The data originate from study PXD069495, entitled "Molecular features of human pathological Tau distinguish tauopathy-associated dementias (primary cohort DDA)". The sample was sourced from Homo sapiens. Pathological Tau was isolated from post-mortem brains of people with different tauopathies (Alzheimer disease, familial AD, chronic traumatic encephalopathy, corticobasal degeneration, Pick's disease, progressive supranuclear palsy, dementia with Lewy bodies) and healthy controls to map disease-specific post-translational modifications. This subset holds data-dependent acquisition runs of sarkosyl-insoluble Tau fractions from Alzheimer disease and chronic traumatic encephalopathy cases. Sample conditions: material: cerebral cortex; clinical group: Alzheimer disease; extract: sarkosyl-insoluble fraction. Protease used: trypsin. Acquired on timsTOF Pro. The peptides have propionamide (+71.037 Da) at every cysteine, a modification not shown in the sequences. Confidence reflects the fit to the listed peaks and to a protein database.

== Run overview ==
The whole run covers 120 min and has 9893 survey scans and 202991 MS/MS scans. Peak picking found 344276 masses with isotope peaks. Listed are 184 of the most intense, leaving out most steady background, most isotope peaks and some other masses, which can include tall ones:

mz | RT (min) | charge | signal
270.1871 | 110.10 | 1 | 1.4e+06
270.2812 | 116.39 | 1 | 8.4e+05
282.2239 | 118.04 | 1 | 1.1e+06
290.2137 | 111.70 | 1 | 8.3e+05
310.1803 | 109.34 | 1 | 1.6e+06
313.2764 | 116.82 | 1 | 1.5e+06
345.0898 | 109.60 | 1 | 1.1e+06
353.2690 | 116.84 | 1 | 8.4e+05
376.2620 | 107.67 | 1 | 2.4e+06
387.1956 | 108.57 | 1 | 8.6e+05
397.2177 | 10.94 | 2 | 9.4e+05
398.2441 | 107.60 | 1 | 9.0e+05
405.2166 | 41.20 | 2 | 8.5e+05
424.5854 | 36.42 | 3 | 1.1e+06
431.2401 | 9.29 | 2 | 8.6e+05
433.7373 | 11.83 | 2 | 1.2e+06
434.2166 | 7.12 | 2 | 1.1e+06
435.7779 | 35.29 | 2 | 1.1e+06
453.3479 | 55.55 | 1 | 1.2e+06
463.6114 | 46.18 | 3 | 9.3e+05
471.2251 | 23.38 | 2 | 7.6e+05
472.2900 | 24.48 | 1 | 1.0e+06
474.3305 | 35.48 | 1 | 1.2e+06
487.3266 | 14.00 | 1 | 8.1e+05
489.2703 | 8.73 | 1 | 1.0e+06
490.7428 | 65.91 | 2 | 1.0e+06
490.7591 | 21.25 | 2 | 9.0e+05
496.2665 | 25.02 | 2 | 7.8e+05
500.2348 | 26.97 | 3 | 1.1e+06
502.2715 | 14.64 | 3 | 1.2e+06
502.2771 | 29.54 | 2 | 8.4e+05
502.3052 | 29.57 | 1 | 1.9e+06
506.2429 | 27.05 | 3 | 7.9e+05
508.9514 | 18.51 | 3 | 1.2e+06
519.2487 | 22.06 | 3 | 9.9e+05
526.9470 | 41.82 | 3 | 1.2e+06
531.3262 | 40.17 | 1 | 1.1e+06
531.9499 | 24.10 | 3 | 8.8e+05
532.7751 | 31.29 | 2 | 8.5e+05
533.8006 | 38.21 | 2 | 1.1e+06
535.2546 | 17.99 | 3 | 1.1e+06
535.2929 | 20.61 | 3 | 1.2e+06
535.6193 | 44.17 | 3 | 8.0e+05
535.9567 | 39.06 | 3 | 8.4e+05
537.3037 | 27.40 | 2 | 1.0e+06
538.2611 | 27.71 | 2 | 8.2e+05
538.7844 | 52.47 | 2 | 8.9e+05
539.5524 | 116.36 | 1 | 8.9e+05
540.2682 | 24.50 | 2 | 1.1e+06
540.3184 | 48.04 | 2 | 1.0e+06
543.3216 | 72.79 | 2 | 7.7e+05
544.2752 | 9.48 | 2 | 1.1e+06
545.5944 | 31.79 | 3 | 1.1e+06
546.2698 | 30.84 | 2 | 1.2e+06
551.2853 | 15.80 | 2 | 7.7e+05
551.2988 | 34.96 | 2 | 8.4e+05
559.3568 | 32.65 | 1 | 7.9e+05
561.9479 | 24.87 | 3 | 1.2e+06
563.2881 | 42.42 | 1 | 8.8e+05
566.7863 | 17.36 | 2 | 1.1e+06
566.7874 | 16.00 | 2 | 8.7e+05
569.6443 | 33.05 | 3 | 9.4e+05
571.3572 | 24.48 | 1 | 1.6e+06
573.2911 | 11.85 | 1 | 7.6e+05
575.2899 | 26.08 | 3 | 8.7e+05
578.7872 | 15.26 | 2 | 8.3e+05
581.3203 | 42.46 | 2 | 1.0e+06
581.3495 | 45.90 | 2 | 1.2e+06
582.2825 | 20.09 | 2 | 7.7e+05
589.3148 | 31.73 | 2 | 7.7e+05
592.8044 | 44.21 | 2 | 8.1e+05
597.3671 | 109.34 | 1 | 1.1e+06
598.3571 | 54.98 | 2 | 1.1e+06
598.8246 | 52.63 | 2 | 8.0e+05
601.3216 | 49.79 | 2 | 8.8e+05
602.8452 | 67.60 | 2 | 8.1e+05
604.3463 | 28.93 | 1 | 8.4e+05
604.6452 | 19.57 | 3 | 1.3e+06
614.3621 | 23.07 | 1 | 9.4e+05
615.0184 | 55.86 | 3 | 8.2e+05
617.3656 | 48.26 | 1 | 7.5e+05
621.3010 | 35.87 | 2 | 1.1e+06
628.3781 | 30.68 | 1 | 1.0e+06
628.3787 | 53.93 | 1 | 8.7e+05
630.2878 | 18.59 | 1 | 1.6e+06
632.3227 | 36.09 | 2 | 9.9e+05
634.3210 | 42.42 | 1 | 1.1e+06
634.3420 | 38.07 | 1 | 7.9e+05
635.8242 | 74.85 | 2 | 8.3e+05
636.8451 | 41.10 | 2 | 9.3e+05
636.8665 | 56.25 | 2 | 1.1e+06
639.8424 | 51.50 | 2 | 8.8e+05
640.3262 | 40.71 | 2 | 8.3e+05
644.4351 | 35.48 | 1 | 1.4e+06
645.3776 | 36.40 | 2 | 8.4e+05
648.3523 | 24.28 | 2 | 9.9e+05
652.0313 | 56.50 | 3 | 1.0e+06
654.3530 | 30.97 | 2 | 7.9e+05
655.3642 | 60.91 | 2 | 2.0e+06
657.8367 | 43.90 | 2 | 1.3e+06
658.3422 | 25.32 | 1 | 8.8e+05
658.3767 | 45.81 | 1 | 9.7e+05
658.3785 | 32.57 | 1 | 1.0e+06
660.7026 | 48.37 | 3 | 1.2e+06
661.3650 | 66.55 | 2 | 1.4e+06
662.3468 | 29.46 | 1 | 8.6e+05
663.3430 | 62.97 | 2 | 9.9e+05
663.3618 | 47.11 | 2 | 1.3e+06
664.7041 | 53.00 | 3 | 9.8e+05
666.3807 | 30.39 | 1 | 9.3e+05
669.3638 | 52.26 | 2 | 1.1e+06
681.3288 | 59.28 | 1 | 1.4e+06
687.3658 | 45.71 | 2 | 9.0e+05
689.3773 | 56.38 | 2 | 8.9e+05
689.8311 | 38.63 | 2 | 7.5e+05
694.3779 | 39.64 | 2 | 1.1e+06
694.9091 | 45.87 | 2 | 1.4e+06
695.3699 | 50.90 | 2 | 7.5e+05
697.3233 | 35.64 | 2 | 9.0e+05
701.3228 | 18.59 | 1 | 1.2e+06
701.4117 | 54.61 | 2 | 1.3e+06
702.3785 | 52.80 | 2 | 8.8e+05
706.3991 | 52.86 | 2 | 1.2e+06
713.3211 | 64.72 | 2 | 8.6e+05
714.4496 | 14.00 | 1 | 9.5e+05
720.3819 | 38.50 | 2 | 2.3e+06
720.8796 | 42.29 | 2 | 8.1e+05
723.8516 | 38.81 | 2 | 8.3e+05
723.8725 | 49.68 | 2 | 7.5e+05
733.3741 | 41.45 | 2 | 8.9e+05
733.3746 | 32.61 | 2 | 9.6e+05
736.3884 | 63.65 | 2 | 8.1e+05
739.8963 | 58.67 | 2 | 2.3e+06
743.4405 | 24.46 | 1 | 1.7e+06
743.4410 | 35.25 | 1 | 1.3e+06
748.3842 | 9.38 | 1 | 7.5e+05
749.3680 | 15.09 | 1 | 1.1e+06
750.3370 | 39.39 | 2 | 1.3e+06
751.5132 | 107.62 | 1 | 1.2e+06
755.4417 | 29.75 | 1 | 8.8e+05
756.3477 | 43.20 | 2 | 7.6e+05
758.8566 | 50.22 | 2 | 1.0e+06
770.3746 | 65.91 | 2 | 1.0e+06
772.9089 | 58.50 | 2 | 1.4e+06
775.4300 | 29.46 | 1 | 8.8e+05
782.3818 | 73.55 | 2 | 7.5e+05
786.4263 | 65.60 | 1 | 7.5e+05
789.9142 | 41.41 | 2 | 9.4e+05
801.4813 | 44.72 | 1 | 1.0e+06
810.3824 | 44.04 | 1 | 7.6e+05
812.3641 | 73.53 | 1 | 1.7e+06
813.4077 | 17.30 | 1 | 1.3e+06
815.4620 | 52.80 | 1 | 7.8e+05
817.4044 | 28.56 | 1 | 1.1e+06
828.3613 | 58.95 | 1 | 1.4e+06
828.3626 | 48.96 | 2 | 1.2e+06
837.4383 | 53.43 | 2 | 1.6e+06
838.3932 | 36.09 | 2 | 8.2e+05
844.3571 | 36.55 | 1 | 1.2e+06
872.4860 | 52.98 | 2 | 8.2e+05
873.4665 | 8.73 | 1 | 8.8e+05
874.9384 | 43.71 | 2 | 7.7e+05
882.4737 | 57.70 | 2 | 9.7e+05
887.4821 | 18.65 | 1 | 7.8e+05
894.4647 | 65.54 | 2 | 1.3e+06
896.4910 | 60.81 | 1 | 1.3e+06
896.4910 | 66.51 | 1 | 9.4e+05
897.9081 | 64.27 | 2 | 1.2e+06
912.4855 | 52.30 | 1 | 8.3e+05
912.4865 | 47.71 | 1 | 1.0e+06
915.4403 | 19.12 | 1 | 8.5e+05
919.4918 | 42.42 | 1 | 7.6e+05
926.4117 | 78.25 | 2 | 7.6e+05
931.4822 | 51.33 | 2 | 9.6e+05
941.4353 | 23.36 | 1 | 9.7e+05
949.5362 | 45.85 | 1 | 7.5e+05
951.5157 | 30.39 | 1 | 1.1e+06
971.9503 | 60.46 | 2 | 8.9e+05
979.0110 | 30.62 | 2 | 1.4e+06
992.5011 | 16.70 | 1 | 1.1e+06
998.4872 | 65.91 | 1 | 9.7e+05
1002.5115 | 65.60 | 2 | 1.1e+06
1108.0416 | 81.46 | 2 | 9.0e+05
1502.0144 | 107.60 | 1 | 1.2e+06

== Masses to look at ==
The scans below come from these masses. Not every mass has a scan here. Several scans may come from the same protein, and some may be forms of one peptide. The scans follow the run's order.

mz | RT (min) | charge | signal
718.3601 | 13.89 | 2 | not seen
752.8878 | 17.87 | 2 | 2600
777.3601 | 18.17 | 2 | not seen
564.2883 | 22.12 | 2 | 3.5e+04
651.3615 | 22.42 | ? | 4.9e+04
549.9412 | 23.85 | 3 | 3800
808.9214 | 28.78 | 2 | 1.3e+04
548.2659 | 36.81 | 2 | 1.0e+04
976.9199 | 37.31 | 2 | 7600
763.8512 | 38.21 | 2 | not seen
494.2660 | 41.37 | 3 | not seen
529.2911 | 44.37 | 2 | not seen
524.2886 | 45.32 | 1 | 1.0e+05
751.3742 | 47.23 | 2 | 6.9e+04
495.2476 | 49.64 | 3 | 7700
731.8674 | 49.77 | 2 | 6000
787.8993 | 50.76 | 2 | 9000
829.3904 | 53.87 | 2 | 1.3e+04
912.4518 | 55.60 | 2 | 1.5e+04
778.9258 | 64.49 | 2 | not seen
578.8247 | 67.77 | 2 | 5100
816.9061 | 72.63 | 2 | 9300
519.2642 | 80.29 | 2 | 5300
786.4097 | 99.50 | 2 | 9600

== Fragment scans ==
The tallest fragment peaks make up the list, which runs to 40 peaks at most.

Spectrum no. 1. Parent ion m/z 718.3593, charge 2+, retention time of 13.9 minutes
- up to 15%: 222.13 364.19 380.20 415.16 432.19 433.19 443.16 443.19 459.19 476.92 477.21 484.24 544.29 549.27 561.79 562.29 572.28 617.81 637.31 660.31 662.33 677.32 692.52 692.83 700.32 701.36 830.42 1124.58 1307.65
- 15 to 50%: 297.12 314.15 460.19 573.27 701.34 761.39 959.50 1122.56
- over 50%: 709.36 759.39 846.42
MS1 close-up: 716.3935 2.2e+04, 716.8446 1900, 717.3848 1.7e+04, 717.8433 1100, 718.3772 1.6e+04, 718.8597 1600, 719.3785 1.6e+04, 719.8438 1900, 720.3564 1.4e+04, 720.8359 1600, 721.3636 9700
Matched peaks: {"y5": 662.33, "y6 +P": 759.39, "y6^2+": 380.20, "y7 +S": 846.42, "y8 +L": 959.50, "y9 +Y": 1122.56, "y9^2+": 561.79, "y11 +GQ": 1307.65, "b3 +QGQ": 314.15, "b4 +Y": 477.21, "b6 +LS": 677.32, "b3-NH3": 297.12, "b4-NH3": 460.19, "b5-H2O": 572.28, "b5-NH3": 573.27, "b6-NH3": 660.31, "precursor-H2O^2+": 709.36, "internal PEEK": 484.24}
Candidates:
#1 QGQYLSPEEKEK | firm

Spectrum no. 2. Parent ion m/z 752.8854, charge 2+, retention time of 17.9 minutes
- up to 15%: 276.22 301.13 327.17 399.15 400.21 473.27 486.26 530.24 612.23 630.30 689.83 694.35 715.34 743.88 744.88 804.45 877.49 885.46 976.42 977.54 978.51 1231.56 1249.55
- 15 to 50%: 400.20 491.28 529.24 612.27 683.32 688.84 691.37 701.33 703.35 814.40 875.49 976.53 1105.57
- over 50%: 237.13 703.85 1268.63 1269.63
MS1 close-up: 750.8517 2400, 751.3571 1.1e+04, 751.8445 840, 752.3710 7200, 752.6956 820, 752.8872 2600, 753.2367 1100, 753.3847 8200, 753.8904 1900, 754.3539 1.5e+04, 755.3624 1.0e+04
Matched peaks: {"y4": 491.28, "y6 +AE": 691.37, "y7 +L": 804.45, "y8 +A": 875.49, "y9 +T": 976.53, "y10 +E": 1105.57, "y11 +Y": 1268.63, "y12^2+ +H": 703.35, "b2 +VH": 237.13, "b3 +Y": 400.20, "b4 +E": 529.24, "b5 +T": 630.30, "b6 +A": 701.33, "b7 +L": 814.40, "b8 +A": 885.46, "y4-H2O": 473.27, "y12-H2O^2+": 694.35, "b5-H2O": 612.27, "b6-H2O": 683.32, "precursor-H2O^2+": 743.88, "internal HY": 301.13, "y12^2+ iso1": 703.85, "y11 iso1": 1269.63}
Candidates:
#1 VHYETALAESEKK | firm

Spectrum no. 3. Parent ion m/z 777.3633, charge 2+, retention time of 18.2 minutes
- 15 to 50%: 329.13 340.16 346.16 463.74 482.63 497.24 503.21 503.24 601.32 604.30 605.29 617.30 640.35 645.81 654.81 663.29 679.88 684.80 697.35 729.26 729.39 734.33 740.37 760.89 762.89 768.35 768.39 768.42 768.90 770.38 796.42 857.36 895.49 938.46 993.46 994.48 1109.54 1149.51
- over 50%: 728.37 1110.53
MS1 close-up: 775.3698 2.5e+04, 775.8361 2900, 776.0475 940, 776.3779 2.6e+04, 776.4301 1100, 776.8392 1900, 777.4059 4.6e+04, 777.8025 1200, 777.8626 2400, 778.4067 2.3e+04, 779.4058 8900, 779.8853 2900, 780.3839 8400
Matched peaks: {"y6": 640.35, "y7 +G": 697.35, "y10 +PGS": 938.46, "y13 +GGG": 1109.54, "y16^2+ +GAA": 654.81, "b11": 857.36, "y15-H2O^2+": 617.30, "y16-H2O^2+": 645.81, "precursor-H2O^2+": 768.35}
Candidates:
#1 CAGAAGGGPGSGPPEAAR | good

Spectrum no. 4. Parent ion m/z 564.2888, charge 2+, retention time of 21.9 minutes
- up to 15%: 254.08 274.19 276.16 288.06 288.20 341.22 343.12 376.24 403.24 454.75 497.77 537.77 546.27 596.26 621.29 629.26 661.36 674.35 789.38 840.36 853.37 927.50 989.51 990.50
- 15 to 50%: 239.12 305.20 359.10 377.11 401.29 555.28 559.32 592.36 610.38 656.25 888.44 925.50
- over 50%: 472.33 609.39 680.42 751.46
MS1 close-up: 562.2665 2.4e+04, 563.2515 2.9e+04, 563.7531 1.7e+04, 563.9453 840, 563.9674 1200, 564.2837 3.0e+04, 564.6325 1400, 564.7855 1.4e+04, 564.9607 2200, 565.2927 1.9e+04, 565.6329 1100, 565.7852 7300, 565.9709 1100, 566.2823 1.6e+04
Matched peaks: {"y2 +LR": 288.20, "y3 +I": 401.29, "y4 +A": 472.33, "y5 +H": 609.39, "y5^2+": 305.20, "y6 +A": 680.42, "y7 +A": 751.46, "y7^2+": 376.24, "y8 +C": 925.50, "b3 +DSC": 377.11, "b6 +AAH": 656.25, "b8 +AI": 840.36, "y5-NH3": 592.36, "y8-NH3^2+": 454.75, "y9-H2O^2+": 497.77, "b3-H2O": 359.10, "precursor-H2O^2+": 555.28}
Candidates:
#1 DSCAAHAILR | firm

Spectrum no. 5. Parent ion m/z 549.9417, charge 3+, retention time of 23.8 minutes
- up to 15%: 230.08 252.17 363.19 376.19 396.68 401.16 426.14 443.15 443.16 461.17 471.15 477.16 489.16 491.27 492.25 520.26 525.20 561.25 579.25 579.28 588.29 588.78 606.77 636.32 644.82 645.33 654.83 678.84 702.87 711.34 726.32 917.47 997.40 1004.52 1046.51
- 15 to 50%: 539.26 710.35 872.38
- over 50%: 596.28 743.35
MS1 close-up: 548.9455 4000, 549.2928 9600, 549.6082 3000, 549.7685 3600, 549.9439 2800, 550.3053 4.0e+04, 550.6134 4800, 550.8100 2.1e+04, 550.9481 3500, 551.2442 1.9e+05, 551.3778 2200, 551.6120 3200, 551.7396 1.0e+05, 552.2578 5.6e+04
Matched peaks: {"y8": 917.47, "y9 +E": 1046.51, "y10^2+ +E": 588.29, "y11^2+ +L": 644.82, "y12^2+ +M": 710.35, "y10-H2O^2+": 579.28, "y11-NH3^2+": 636.32}
Candidates:
#1 DLMLEESDKTHTTK | good
#2 VEMLETERGQQEAK | speculative
Different peptides fit this precursor.

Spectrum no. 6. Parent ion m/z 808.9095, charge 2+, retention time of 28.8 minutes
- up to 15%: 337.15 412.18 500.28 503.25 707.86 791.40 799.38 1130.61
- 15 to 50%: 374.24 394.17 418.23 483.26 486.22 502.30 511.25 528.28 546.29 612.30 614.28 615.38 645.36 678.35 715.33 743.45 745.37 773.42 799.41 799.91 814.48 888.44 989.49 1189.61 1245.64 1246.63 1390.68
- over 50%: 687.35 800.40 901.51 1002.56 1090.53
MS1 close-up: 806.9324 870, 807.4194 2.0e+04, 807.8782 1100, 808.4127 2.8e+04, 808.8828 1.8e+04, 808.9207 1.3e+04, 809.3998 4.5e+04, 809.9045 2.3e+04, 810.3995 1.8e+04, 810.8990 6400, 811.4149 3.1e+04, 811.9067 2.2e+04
Matched peaks: {"y3 +VQK": 374.24, "y4 +Q": 502.30, "y5 +L": 615.38, "y6 +Q": 743.45, "y7 +A": 814.48, "y8 +S": 901.51, "y9 +T": 1002.56, "y10 +Q": 1130.61, "y11 +D": 1245.64, "y12^2+ +Q": 687.35, "b4": 486.22, "b5 +Q": 614.28, "b6 +T": 715.33, "y12-H2O^2+": 678.35, "precursor-H2O^2+": 799.41, "precursor-NH3^2+": 799.91, "y11 iso1": 1246.63}
Candidates:
#1 LEQDQTSAQLQVQK with an M+1 precursor | tentative

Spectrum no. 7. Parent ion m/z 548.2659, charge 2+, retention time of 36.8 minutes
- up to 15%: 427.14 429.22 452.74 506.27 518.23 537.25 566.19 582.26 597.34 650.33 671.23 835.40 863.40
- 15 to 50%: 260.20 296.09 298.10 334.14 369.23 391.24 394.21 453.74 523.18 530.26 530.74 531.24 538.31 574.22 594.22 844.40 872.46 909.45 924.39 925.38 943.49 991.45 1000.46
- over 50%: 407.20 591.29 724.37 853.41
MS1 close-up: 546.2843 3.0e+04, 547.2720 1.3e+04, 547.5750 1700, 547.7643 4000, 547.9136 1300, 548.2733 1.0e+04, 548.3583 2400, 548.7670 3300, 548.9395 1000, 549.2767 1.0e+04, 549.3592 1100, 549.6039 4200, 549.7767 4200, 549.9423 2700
Matched peaks: {"y3 +MLK": 391.24, "y4 +F": 538.31, "y6 +GE": 724.37, "y7 +E": 853.41, "y7-H2O": 835.40, "internal GEF": 334.14}
Candidates:
#1 NQEGEFMLK | firm

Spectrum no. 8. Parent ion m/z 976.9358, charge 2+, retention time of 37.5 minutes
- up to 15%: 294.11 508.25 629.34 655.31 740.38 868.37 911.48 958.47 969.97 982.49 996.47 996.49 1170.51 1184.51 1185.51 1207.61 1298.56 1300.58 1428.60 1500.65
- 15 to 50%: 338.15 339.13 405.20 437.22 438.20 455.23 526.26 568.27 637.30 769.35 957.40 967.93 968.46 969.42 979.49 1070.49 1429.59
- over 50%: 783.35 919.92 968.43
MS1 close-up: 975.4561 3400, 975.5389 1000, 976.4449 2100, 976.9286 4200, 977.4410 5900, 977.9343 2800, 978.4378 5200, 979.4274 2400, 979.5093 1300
Matched peaks: {"y3 +EEK": 405.20, "y4 +Y": 568.27, "y6 +SQ": 783.35, "y7 +C": 957.40, "y8 +L": 1070.49, "y9 +N": 1184.51, "y10 +N": 1298.56, "y16^2+": 919.92, "b5": 455.23, "b6 +A": 526.26, "b7 +E": 655.31, "b8 +N": 769.35, "b10 +NL": 996.47, "b11 +C": 1170.51, "b4-H2O": 338.15, "b4-NH3": 339.13, "b5-H2O": 437.22, "b5-NH3": 438.20, "b6-H2O": 508.25, "b7-H2O": 637.30, "precursor-H2O^2+": 967.93, "precursor-NH3^2+": 968.43, "y9 iso1": 1185.51}
Candidates:
#1 NPGSVAENNLCSQYEEK | firm

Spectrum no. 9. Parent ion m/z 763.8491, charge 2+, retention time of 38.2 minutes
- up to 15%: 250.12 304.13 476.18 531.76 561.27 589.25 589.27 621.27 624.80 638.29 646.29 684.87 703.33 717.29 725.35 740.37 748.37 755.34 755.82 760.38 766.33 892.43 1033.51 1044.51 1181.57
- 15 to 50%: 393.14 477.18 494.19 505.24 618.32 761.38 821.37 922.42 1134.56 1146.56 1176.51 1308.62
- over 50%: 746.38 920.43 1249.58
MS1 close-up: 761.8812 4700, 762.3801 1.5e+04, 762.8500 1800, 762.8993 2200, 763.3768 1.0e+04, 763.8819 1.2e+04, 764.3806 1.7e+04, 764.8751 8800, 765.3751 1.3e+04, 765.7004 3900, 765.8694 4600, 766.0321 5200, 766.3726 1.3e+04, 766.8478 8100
Matched peaks: {"y4": 505.24, "y5 +I": 618.32, "y6 +Q": 746.38, "y7 +C": 920.43, "y8 +I": 1033.51, "y9 +T": 1134.56, "y10 +D": 1249.58, "b3 +NYD": 393.14, "b4 +T": 494.19, "b4-H2O": 476.18, "b5-H2O": 589.27, "a2": 250.12, "precursor-NH3^2+": 755.34}
Candidates:
#1 NYDTICQINSER | firm

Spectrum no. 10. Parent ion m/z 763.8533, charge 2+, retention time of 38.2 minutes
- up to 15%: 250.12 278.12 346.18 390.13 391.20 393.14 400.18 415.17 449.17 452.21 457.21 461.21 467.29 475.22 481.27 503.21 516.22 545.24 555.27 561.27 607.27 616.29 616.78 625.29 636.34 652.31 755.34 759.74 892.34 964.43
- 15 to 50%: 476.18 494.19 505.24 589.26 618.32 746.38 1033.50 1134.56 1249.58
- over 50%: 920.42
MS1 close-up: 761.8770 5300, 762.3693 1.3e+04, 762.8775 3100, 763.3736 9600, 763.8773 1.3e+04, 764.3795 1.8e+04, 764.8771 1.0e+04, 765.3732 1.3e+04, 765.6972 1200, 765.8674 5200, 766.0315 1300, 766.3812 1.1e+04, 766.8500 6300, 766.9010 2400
Same precursor as scan 9 and at about the same time. Shared peaks include that scan's b4, y4, y5, y6, y7, y8, y9 and y10.
Matched peaks: {"y3 +SER": 391.20, "y4 +N": 505.24, "y5 +I": 618.32, "y6 +Q": 746.38, "y7 +C": 920.42, "y8 +I": 1033.50, "y9 +T": 1134.56, "y10 +D": 1249.58, "y10^2+": 625.29, "b2 +NY": 278.12, "b3 +D": 393.14, "b4 +T": 494.19, "b5 +I": 607.27, "y7-NH3^2+": 452.21, "y10-H2O^2+": 616.29, "y10-NH3^2+": 616.78, "b4-H2O": 476.18, "b5-H2O": 589.26, "b7-NH3": 892.34, "a2": 250.12, "precursor-NH3^2+": 755.34}
Candidates:
#1 NYDTICQINSER | firm

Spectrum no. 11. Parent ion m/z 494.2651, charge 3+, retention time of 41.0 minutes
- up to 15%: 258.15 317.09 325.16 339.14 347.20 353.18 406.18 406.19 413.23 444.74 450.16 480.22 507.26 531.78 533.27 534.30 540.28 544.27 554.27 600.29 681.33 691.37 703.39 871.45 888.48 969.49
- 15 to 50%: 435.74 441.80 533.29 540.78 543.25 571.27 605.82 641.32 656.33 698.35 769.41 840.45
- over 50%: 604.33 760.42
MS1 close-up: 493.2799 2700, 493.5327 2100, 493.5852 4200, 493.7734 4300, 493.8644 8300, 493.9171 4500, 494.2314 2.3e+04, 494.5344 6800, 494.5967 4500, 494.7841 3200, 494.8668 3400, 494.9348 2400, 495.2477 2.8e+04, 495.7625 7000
Matched peaks: {"y3 +CGR": 406.18, "y4 +H": 543.25, "y5 +L": 656.33, "y6 +L": 769.41, "y7 +A": 840.45, "y8 +E": 969.49, "y10^2+ +LQ": 605.82, "b6": 641.32, "y9-H2O^2+": 540.28, "y9-NH3^2+": 540.78}
Candidates:
#1 AAQLQEALLHCGR | firm

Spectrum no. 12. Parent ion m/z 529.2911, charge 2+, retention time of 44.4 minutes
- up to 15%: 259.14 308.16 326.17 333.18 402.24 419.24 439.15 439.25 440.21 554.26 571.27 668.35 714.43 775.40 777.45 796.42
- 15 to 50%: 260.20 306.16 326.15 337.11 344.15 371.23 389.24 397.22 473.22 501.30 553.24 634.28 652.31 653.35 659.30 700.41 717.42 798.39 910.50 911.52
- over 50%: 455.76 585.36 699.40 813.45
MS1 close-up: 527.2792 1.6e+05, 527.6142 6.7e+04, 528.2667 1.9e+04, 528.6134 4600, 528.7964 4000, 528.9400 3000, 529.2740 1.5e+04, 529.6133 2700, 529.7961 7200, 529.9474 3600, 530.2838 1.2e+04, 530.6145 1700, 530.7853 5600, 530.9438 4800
Matched peaks: {"y2 +LK": 260.20, "y3 +E": 389.24, "y5 +PV": 585.36, "y6 +N": 699.40, "y7 +N": 813.45, "y8 +P": 910.50, "y8^2+": 455.76, "b4": 473.22, "b7 +PVE": 798.39, "y3-H2O": 371.23, "y7-NH3": 796.42, "b5-NH3": 553.24, "b6-NH3": 652.31, "internal PVE-H2O": 308.16, "internal PNN": 326.15, "internal PVE": 326.17, "internal NPVE": 440.21}
Candidates:
#1 FPNNPVELK | firm

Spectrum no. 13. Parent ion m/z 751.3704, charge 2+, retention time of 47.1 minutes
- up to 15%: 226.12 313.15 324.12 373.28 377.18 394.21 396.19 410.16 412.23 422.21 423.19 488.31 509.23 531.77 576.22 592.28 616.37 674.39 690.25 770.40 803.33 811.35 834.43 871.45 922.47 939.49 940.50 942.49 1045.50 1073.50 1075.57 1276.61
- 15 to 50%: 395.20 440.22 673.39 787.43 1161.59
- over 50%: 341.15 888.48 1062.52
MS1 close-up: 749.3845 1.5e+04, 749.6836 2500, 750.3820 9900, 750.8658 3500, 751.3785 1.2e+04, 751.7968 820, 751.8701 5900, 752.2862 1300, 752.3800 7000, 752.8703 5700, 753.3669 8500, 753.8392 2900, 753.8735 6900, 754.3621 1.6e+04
Matched peaks: {"y8": 1062.52, "y8^2+": 531.77, "y9 +V": 1161.59, "y10 +D": 1276.61, "b2 +QP": 226.12, "b3 +D": 341.15, "b4 +V": 440.22, "y8-NH3": 1045.50, "b3-NH3": 324.12, "b4-H2O": 422.21, "b4-NH3": 423.19, "a3": 313.15}
Candidates:
#1 QPDVDKVTKTY(ph)K | tentative

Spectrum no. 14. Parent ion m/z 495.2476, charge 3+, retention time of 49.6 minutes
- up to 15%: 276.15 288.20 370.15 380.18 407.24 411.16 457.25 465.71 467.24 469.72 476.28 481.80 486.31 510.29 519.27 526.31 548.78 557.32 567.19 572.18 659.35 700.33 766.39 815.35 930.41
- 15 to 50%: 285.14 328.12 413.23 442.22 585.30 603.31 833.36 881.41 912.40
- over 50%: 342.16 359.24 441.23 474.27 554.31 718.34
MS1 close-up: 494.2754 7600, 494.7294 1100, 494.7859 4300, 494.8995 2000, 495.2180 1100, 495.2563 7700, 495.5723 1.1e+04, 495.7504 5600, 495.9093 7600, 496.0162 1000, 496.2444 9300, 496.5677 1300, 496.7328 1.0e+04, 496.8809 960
Matched peaks: {"y2 +LR": 288.20, "y3 +A": 359.24, "y4 +D": 474.27, "y5 +E": 603.31, "y6 +D": 718.34, "y7 +D": 833.36, "y8 +P": 930.41, "y8^2+": 465.71, "b2 +FH": 285.14, "b3 +G": 342.16, "b4 +V": 441.23, "b5 +L": 554.31, "b7 +PD": 766.39, "b8 +D": 881.41, "y5-H2O": 585.30, "y6-H2O": 700.33, "y7-H2O": 815.35, "y8-H2O": 912.40, "a4": 413.23, "a5": 526.31, "internal PDD": 328.12, "internal HGVL": 407.24, "internal PDDED": 572.18}
Candidates:
#1 FHGVLPDDEDALR | firm

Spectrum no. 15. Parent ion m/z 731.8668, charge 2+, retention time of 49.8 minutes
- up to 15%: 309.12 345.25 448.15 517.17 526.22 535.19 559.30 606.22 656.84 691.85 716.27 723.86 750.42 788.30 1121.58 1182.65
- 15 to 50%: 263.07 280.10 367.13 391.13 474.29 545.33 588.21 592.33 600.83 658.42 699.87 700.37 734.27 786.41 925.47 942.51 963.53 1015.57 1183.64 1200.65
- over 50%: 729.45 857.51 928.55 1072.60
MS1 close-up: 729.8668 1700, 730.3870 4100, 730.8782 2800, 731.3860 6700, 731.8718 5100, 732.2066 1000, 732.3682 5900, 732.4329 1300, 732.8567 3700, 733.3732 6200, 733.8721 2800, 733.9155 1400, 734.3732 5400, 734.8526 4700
Matched peaks: {"y3 +VVK": 345.25, "y4 +E": 474.29, "y5 +A": 545.33, "y6 +L": 658.42, "y7 +A": 729.45, "y8 +Q": 857.51, "y9 +A": 928.55, "y10 +S": 1015.57, "y11 +G": 1072.60, "y12 +Q": 1200.65, "y12^2+": 600.83, "b2 +DM(ox)": 263.07, "b3 +Q": 391.13, "b4 +G": 448.15, "b6 +SA": 606.22, "b7 +Q": 734.27, "y12-H2O": 1182.65, "b5-H2O": 517.17, "b6-H2O": 588.21, "b7-H2O": 716.27, "precursor-CH4SO^2+": 699.87, "precursor-CH4SO^2+ iso1": 700.37}
Candidates:
#1 DM(ox)QGSAQALAEVVK | firm

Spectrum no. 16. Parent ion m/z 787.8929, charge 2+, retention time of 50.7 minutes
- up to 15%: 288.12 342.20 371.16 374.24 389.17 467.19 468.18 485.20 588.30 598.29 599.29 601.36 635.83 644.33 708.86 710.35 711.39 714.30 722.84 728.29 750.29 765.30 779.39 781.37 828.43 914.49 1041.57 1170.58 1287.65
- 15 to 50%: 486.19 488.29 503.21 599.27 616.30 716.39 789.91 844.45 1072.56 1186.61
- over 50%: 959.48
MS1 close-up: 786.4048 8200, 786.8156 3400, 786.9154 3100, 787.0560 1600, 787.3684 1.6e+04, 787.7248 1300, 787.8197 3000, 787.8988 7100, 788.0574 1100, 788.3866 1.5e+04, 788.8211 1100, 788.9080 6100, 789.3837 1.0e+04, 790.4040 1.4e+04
Matched peaks: {"y3 +NLK": 374.24, "y4 +N": 488.29, "y5 +I": 601.36, "y6 +D": 716.39, "y7 +Q": 844.45, "y8 +D": 959.48, "y9 +I": 1072.56, "y10 +N": 1186.61, "y11 +T": 1287.65, "y11^2+": 644.33, "y12^2+ +E": 708.86, "b3 +SAE": 288.12, "b4 +T": 389.17, "b5 +N": 503.21, "b6 +I": 616.30, "y11-NH3^2+": 635.83, "b4-H2O": 371.16, "b5-H2O": 485.20, "b5-NH3": 486.19, "b6-H2O": 598.29, "b6-NH3": 599.27, "b7-NH3": 714.30, "a6": 588.30, "precursor-NH3^2+": 779.39}
Candidates:
#1 SAETNIDQDINNLK | firm

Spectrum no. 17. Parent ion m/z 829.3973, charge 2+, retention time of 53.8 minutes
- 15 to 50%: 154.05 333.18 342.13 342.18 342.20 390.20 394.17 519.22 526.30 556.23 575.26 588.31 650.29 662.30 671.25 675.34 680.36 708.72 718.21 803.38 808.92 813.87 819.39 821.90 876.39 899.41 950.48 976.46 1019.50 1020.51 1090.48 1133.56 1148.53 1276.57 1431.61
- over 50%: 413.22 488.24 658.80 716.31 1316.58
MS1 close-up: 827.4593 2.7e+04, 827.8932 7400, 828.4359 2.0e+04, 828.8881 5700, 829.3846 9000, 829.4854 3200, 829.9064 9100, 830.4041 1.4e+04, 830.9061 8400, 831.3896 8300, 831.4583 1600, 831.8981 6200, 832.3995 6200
Matched peaks: {"y4": 488.24, "y5 +S": 575.26, "y6 +S": 662.30, "y8 +DV": 876.39, "y10 +DV": 1090.48, "y12 +PE": 1316.58, "y12^2+": 658.80, "y13 +D": 1431.61, "y13^2+": 716.31, "b3 +LLD": 342.20, "y12-NH3^2+": 650.29, "internal DPE": 342.13}
Candidates:
#1 LLDPEDVDVSSPDEK | firm

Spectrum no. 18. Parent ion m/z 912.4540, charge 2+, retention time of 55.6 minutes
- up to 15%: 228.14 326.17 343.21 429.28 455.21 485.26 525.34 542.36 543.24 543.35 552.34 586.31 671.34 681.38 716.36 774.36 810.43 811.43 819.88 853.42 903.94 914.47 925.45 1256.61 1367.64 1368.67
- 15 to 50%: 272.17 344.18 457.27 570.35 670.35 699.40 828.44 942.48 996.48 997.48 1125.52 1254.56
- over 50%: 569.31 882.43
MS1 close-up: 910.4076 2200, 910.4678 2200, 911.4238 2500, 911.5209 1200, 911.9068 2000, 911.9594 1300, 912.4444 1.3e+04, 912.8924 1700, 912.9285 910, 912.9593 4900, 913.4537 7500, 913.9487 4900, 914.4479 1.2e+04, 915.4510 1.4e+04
Matched peaks: {"y2 +PR": 272.17, "y3 +A": 343.21, "y5 +PE": 569.31, "y6 +T": 670.35, "y8 +PD": 882.43, "y9 +N": 996.48, "y10 +E": 1125.52, "y11 +E": 1254.56, "y12 +L": 1367.64, "b3 +LTE": 344.18, "b4 +L": 457.27, "b5 +L": 570.35, "b6 +E": 699.40, "b7 +E": 828.44, "b8 +N": 942.48, "b3-H2O": 326.17, "b5-H2O": 552.34, "b6-H2O": 681.38, "b7-H2O": 810.43, "b8-NH3": 925.45, "precursor-NH3^2+": 903.94, "internal ELLE": 485.26, "b7-H2O iso1": 811.43}
Candidates:
#1 LTELLEENPDTPEAPR | firm

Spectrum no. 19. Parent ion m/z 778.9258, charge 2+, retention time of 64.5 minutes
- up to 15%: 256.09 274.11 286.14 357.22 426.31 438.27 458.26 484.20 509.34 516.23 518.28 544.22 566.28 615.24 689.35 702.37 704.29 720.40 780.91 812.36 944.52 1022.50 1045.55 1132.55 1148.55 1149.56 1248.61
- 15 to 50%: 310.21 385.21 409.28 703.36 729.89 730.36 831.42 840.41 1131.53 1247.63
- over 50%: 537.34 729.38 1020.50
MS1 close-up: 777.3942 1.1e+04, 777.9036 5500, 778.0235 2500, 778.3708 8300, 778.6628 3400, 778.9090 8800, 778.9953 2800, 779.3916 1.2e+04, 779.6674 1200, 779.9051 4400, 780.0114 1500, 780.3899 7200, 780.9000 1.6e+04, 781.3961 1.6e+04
Matched peaks: {"y7": 689.35, "y10 +PSF": 1020.50, "y11 +Q": 1148.55, "y12 +V": 1247.63, "y14^2+ +PI": 729.38, "b3 +VPI": 310.21, "b4 +V": 409.28, "b5 +Q": 537.34, "y11-NH3": 1131.53, "a5": 509.34, "internal DLG": 286.14, "internal PIVQ": 438.27, "y11 iso1": 1149.56}
Candidates:
#1 VPIVQPSFGAEDLGK | good

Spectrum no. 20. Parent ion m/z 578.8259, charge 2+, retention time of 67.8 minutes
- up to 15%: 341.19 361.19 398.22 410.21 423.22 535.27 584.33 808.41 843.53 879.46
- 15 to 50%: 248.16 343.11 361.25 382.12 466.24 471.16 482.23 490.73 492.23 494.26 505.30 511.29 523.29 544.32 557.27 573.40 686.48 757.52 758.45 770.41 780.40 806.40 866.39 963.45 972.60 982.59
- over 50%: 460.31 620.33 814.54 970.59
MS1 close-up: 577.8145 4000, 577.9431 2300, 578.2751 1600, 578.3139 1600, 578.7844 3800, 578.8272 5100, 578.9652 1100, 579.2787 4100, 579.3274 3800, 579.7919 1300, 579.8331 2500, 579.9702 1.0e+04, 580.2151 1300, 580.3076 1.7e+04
Matched peaks: {"y3 +TIK": 361.25, "y4 +V": 460.31, "y5 +I": 573.40, "y6 +L": 686.48, "b4": 471.16}
Candidates:
#1 DHMSLIVTIK | tentative

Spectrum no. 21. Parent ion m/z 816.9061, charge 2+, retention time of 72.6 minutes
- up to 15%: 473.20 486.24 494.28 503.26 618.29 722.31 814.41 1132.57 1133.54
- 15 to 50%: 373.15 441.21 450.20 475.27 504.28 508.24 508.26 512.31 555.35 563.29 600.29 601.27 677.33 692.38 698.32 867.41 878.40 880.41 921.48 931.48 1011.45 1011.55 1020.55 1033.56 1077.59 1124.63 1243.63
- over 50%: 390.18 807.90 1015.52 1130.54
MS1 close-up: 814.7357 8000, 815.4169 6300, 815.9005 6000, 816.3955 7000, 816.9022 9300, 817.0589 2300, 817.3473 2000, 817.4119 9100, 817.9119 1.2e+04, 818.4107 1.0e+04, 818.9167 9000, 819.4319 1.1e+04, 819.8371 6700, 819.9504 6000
Matched peaks: {"y3 +CEK": 450.20, "y4 +L": 563.29, "y5 +N": 677.33, "y8 +PLQ": 1015.52, "y8^2+": 508.26, "y9 +D": 1130.54, "y10 +I": 1243.63, "b3 +QNF": 390.18, "b4 +I": 503.26, "b5 +D": 618.29, "b3-NH3": 373.15, "b4-NH3": 486.24, "b5-H2O": 600.29, "b5-NH3": 601.27, "b6-NH3": 698.32, "a4": 475.27, "precursor-H2O^2+": 807.90}
Candidates:
#1 QNFIDPLQNLCEK | firm

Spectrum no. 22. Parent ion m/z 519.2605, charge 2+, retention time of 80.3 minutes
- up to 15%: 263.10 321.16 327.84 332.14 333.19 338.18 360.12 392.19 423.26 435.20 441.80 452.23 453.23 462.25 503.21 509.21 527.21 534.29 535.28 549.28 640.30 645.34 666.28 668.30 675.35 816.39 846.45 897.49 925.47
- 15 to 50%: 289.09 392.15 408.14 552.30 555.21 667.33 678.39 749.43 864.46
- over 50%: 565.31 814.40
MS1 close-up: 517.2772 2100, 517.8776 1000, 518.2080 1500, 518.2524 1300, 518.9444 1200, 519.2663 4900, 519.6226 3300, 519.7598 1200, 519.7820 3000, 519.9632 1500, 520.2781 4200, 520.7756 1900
Matched peaks: {"y2 +YR": 338.18, "y3 +N": 452.23, "y4 +L": 565.31, "y5 +I": 678.39, "y6 +A": 749.43, "y7 +D": 864.46, "b2 +(ac)-MD": 289.09, "b3 +A": 360.12, "y2-NH3": 321.16, "y3-NH3": 435.20, "y7-H2O": 846.45}
Candidates:
#1 (ac)-MDAILNYR | firm

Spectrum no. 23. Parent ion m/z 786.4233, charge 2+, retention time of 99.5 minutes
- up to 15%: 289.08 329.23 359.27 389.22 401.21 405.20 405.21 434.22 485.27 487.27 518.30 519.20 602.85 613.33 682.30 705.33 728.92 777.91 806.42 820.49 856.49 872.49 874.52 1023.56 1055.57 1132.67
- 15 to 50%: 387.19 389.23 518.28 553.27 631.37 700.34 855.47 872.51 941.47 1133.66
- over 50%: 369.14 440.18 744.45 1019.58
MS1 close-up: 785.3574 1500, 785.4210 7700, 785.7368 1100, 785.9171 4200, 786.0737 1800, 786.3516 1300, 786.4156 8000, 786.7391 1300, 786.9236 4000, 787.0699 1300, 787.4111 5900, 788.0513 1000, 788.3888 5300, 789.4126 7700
Matched peaks: {"y3 +EEK": 405.20, "y4 +I": 518.28, "y5 +L": 631.37, "y6 +L": 744.45, "y7 +Q": 872.51, "y8 +F": 1019.58, "y9 +L": 1132.67, "b3 +(pyro)-QQE": 369.14, "b4 +A": 440.18, "b5 +L": 553.27, "b6 +F": 700.34, "b8 +QL": 941.47, "y3-H2O": 387.19, "y7-NH3": 855.47, "precursor-NH3^2+": 777.91, "internal LFQ": 389.22, "y9 iso1": 1133.66}
Candidates:
#1 (pyro)-QQEALFQLLIEEK | firm

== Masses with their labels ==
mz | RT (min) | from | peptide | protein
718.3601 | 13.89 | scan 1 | QGQYLSPEEKEK | DST
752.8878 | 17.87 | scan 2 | VHYETALAESEKK | DST
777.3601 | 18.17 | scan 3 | CAGAAGGGPGSGPPEAAR | REPS2
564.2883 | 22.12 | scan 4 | DSCAAHAILR | INPP1
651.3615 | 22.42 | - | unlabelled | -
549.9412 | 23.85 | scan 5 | DLMLEESDKTHTTK | DNAJC12
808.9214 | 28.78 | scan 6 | LEQDQTSAQLQVQK with an M+1 precursor (uncertain) | DST, if the peptide is right
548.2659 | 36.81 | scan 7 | NQEGEFMLK | TRIM2
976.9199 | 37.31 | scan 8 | NPGSVAENNLCSQYEEK | MX1
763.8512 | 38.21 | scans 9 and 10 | NYDTICQINSER | DST
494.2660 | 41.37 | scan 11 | AAQLQEALLHCGR | DST
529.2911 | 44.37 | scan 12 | FPNNPVELK | DST
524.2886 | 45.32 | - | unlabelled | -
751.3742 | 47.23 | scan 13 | QPDVDKVTKTY(ph)K (only a guess) | DST, if the peptide is right
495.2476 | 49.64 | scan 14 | FHGVLPDDEDALR | DST
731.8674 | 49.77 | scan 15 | DM(ox)QGSAQALAEVVK | DST
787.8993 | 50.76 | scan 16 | SAETNIDQDINNLK | DST
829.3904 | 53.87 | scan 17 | LLDPEDVDVSSPDEK | DST
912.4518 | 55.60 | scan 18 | LTELLEENPDTPEAPR | DST
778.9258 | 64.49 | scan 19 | VPIVQPSFGAEDLGK | DST
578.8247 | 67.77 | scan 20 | DHMSLIVTIK (uncertain) | DST, if the peptide is right
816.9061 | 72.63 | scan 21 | QNFIDPLQNLCEK | SH3GL1
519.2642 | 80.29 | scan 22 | (ac)-MDAILNYR | DNAJC12
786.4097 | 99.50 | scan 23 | (pyro)-QQEALFQLLIEEK | INPP1

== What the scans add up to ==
- Scans 1, 2, 9, 10, 11, 12, 14, 15, 16, 17, 18 and 19: 11 peptides of Dystonin (DST, Q03001). These scans cover residues 227-241, 299-307, 3692-3705, 3881-3892, 3902-3914, 4395-4409, 4579-4594, 5384-5396, 5917-5928, 6560-6573 and 6947-6959 of its 7570 residues. Scans 6, 13 and 20 may belong here too.
- Scans 4 and 23: 2 peptides of Inositol polyphosphate 1-phosphatase (INPP1, P49441). These scans cover residues 24-36 and 316-325 of its 399 residues.
- Scans 5 and 22: 2 peptides of DnaJ homolog subfamily C member 12 (DNAJC12, Q9UKB3). These scans cover residues 1-8 and 110-123 of its 198 residues.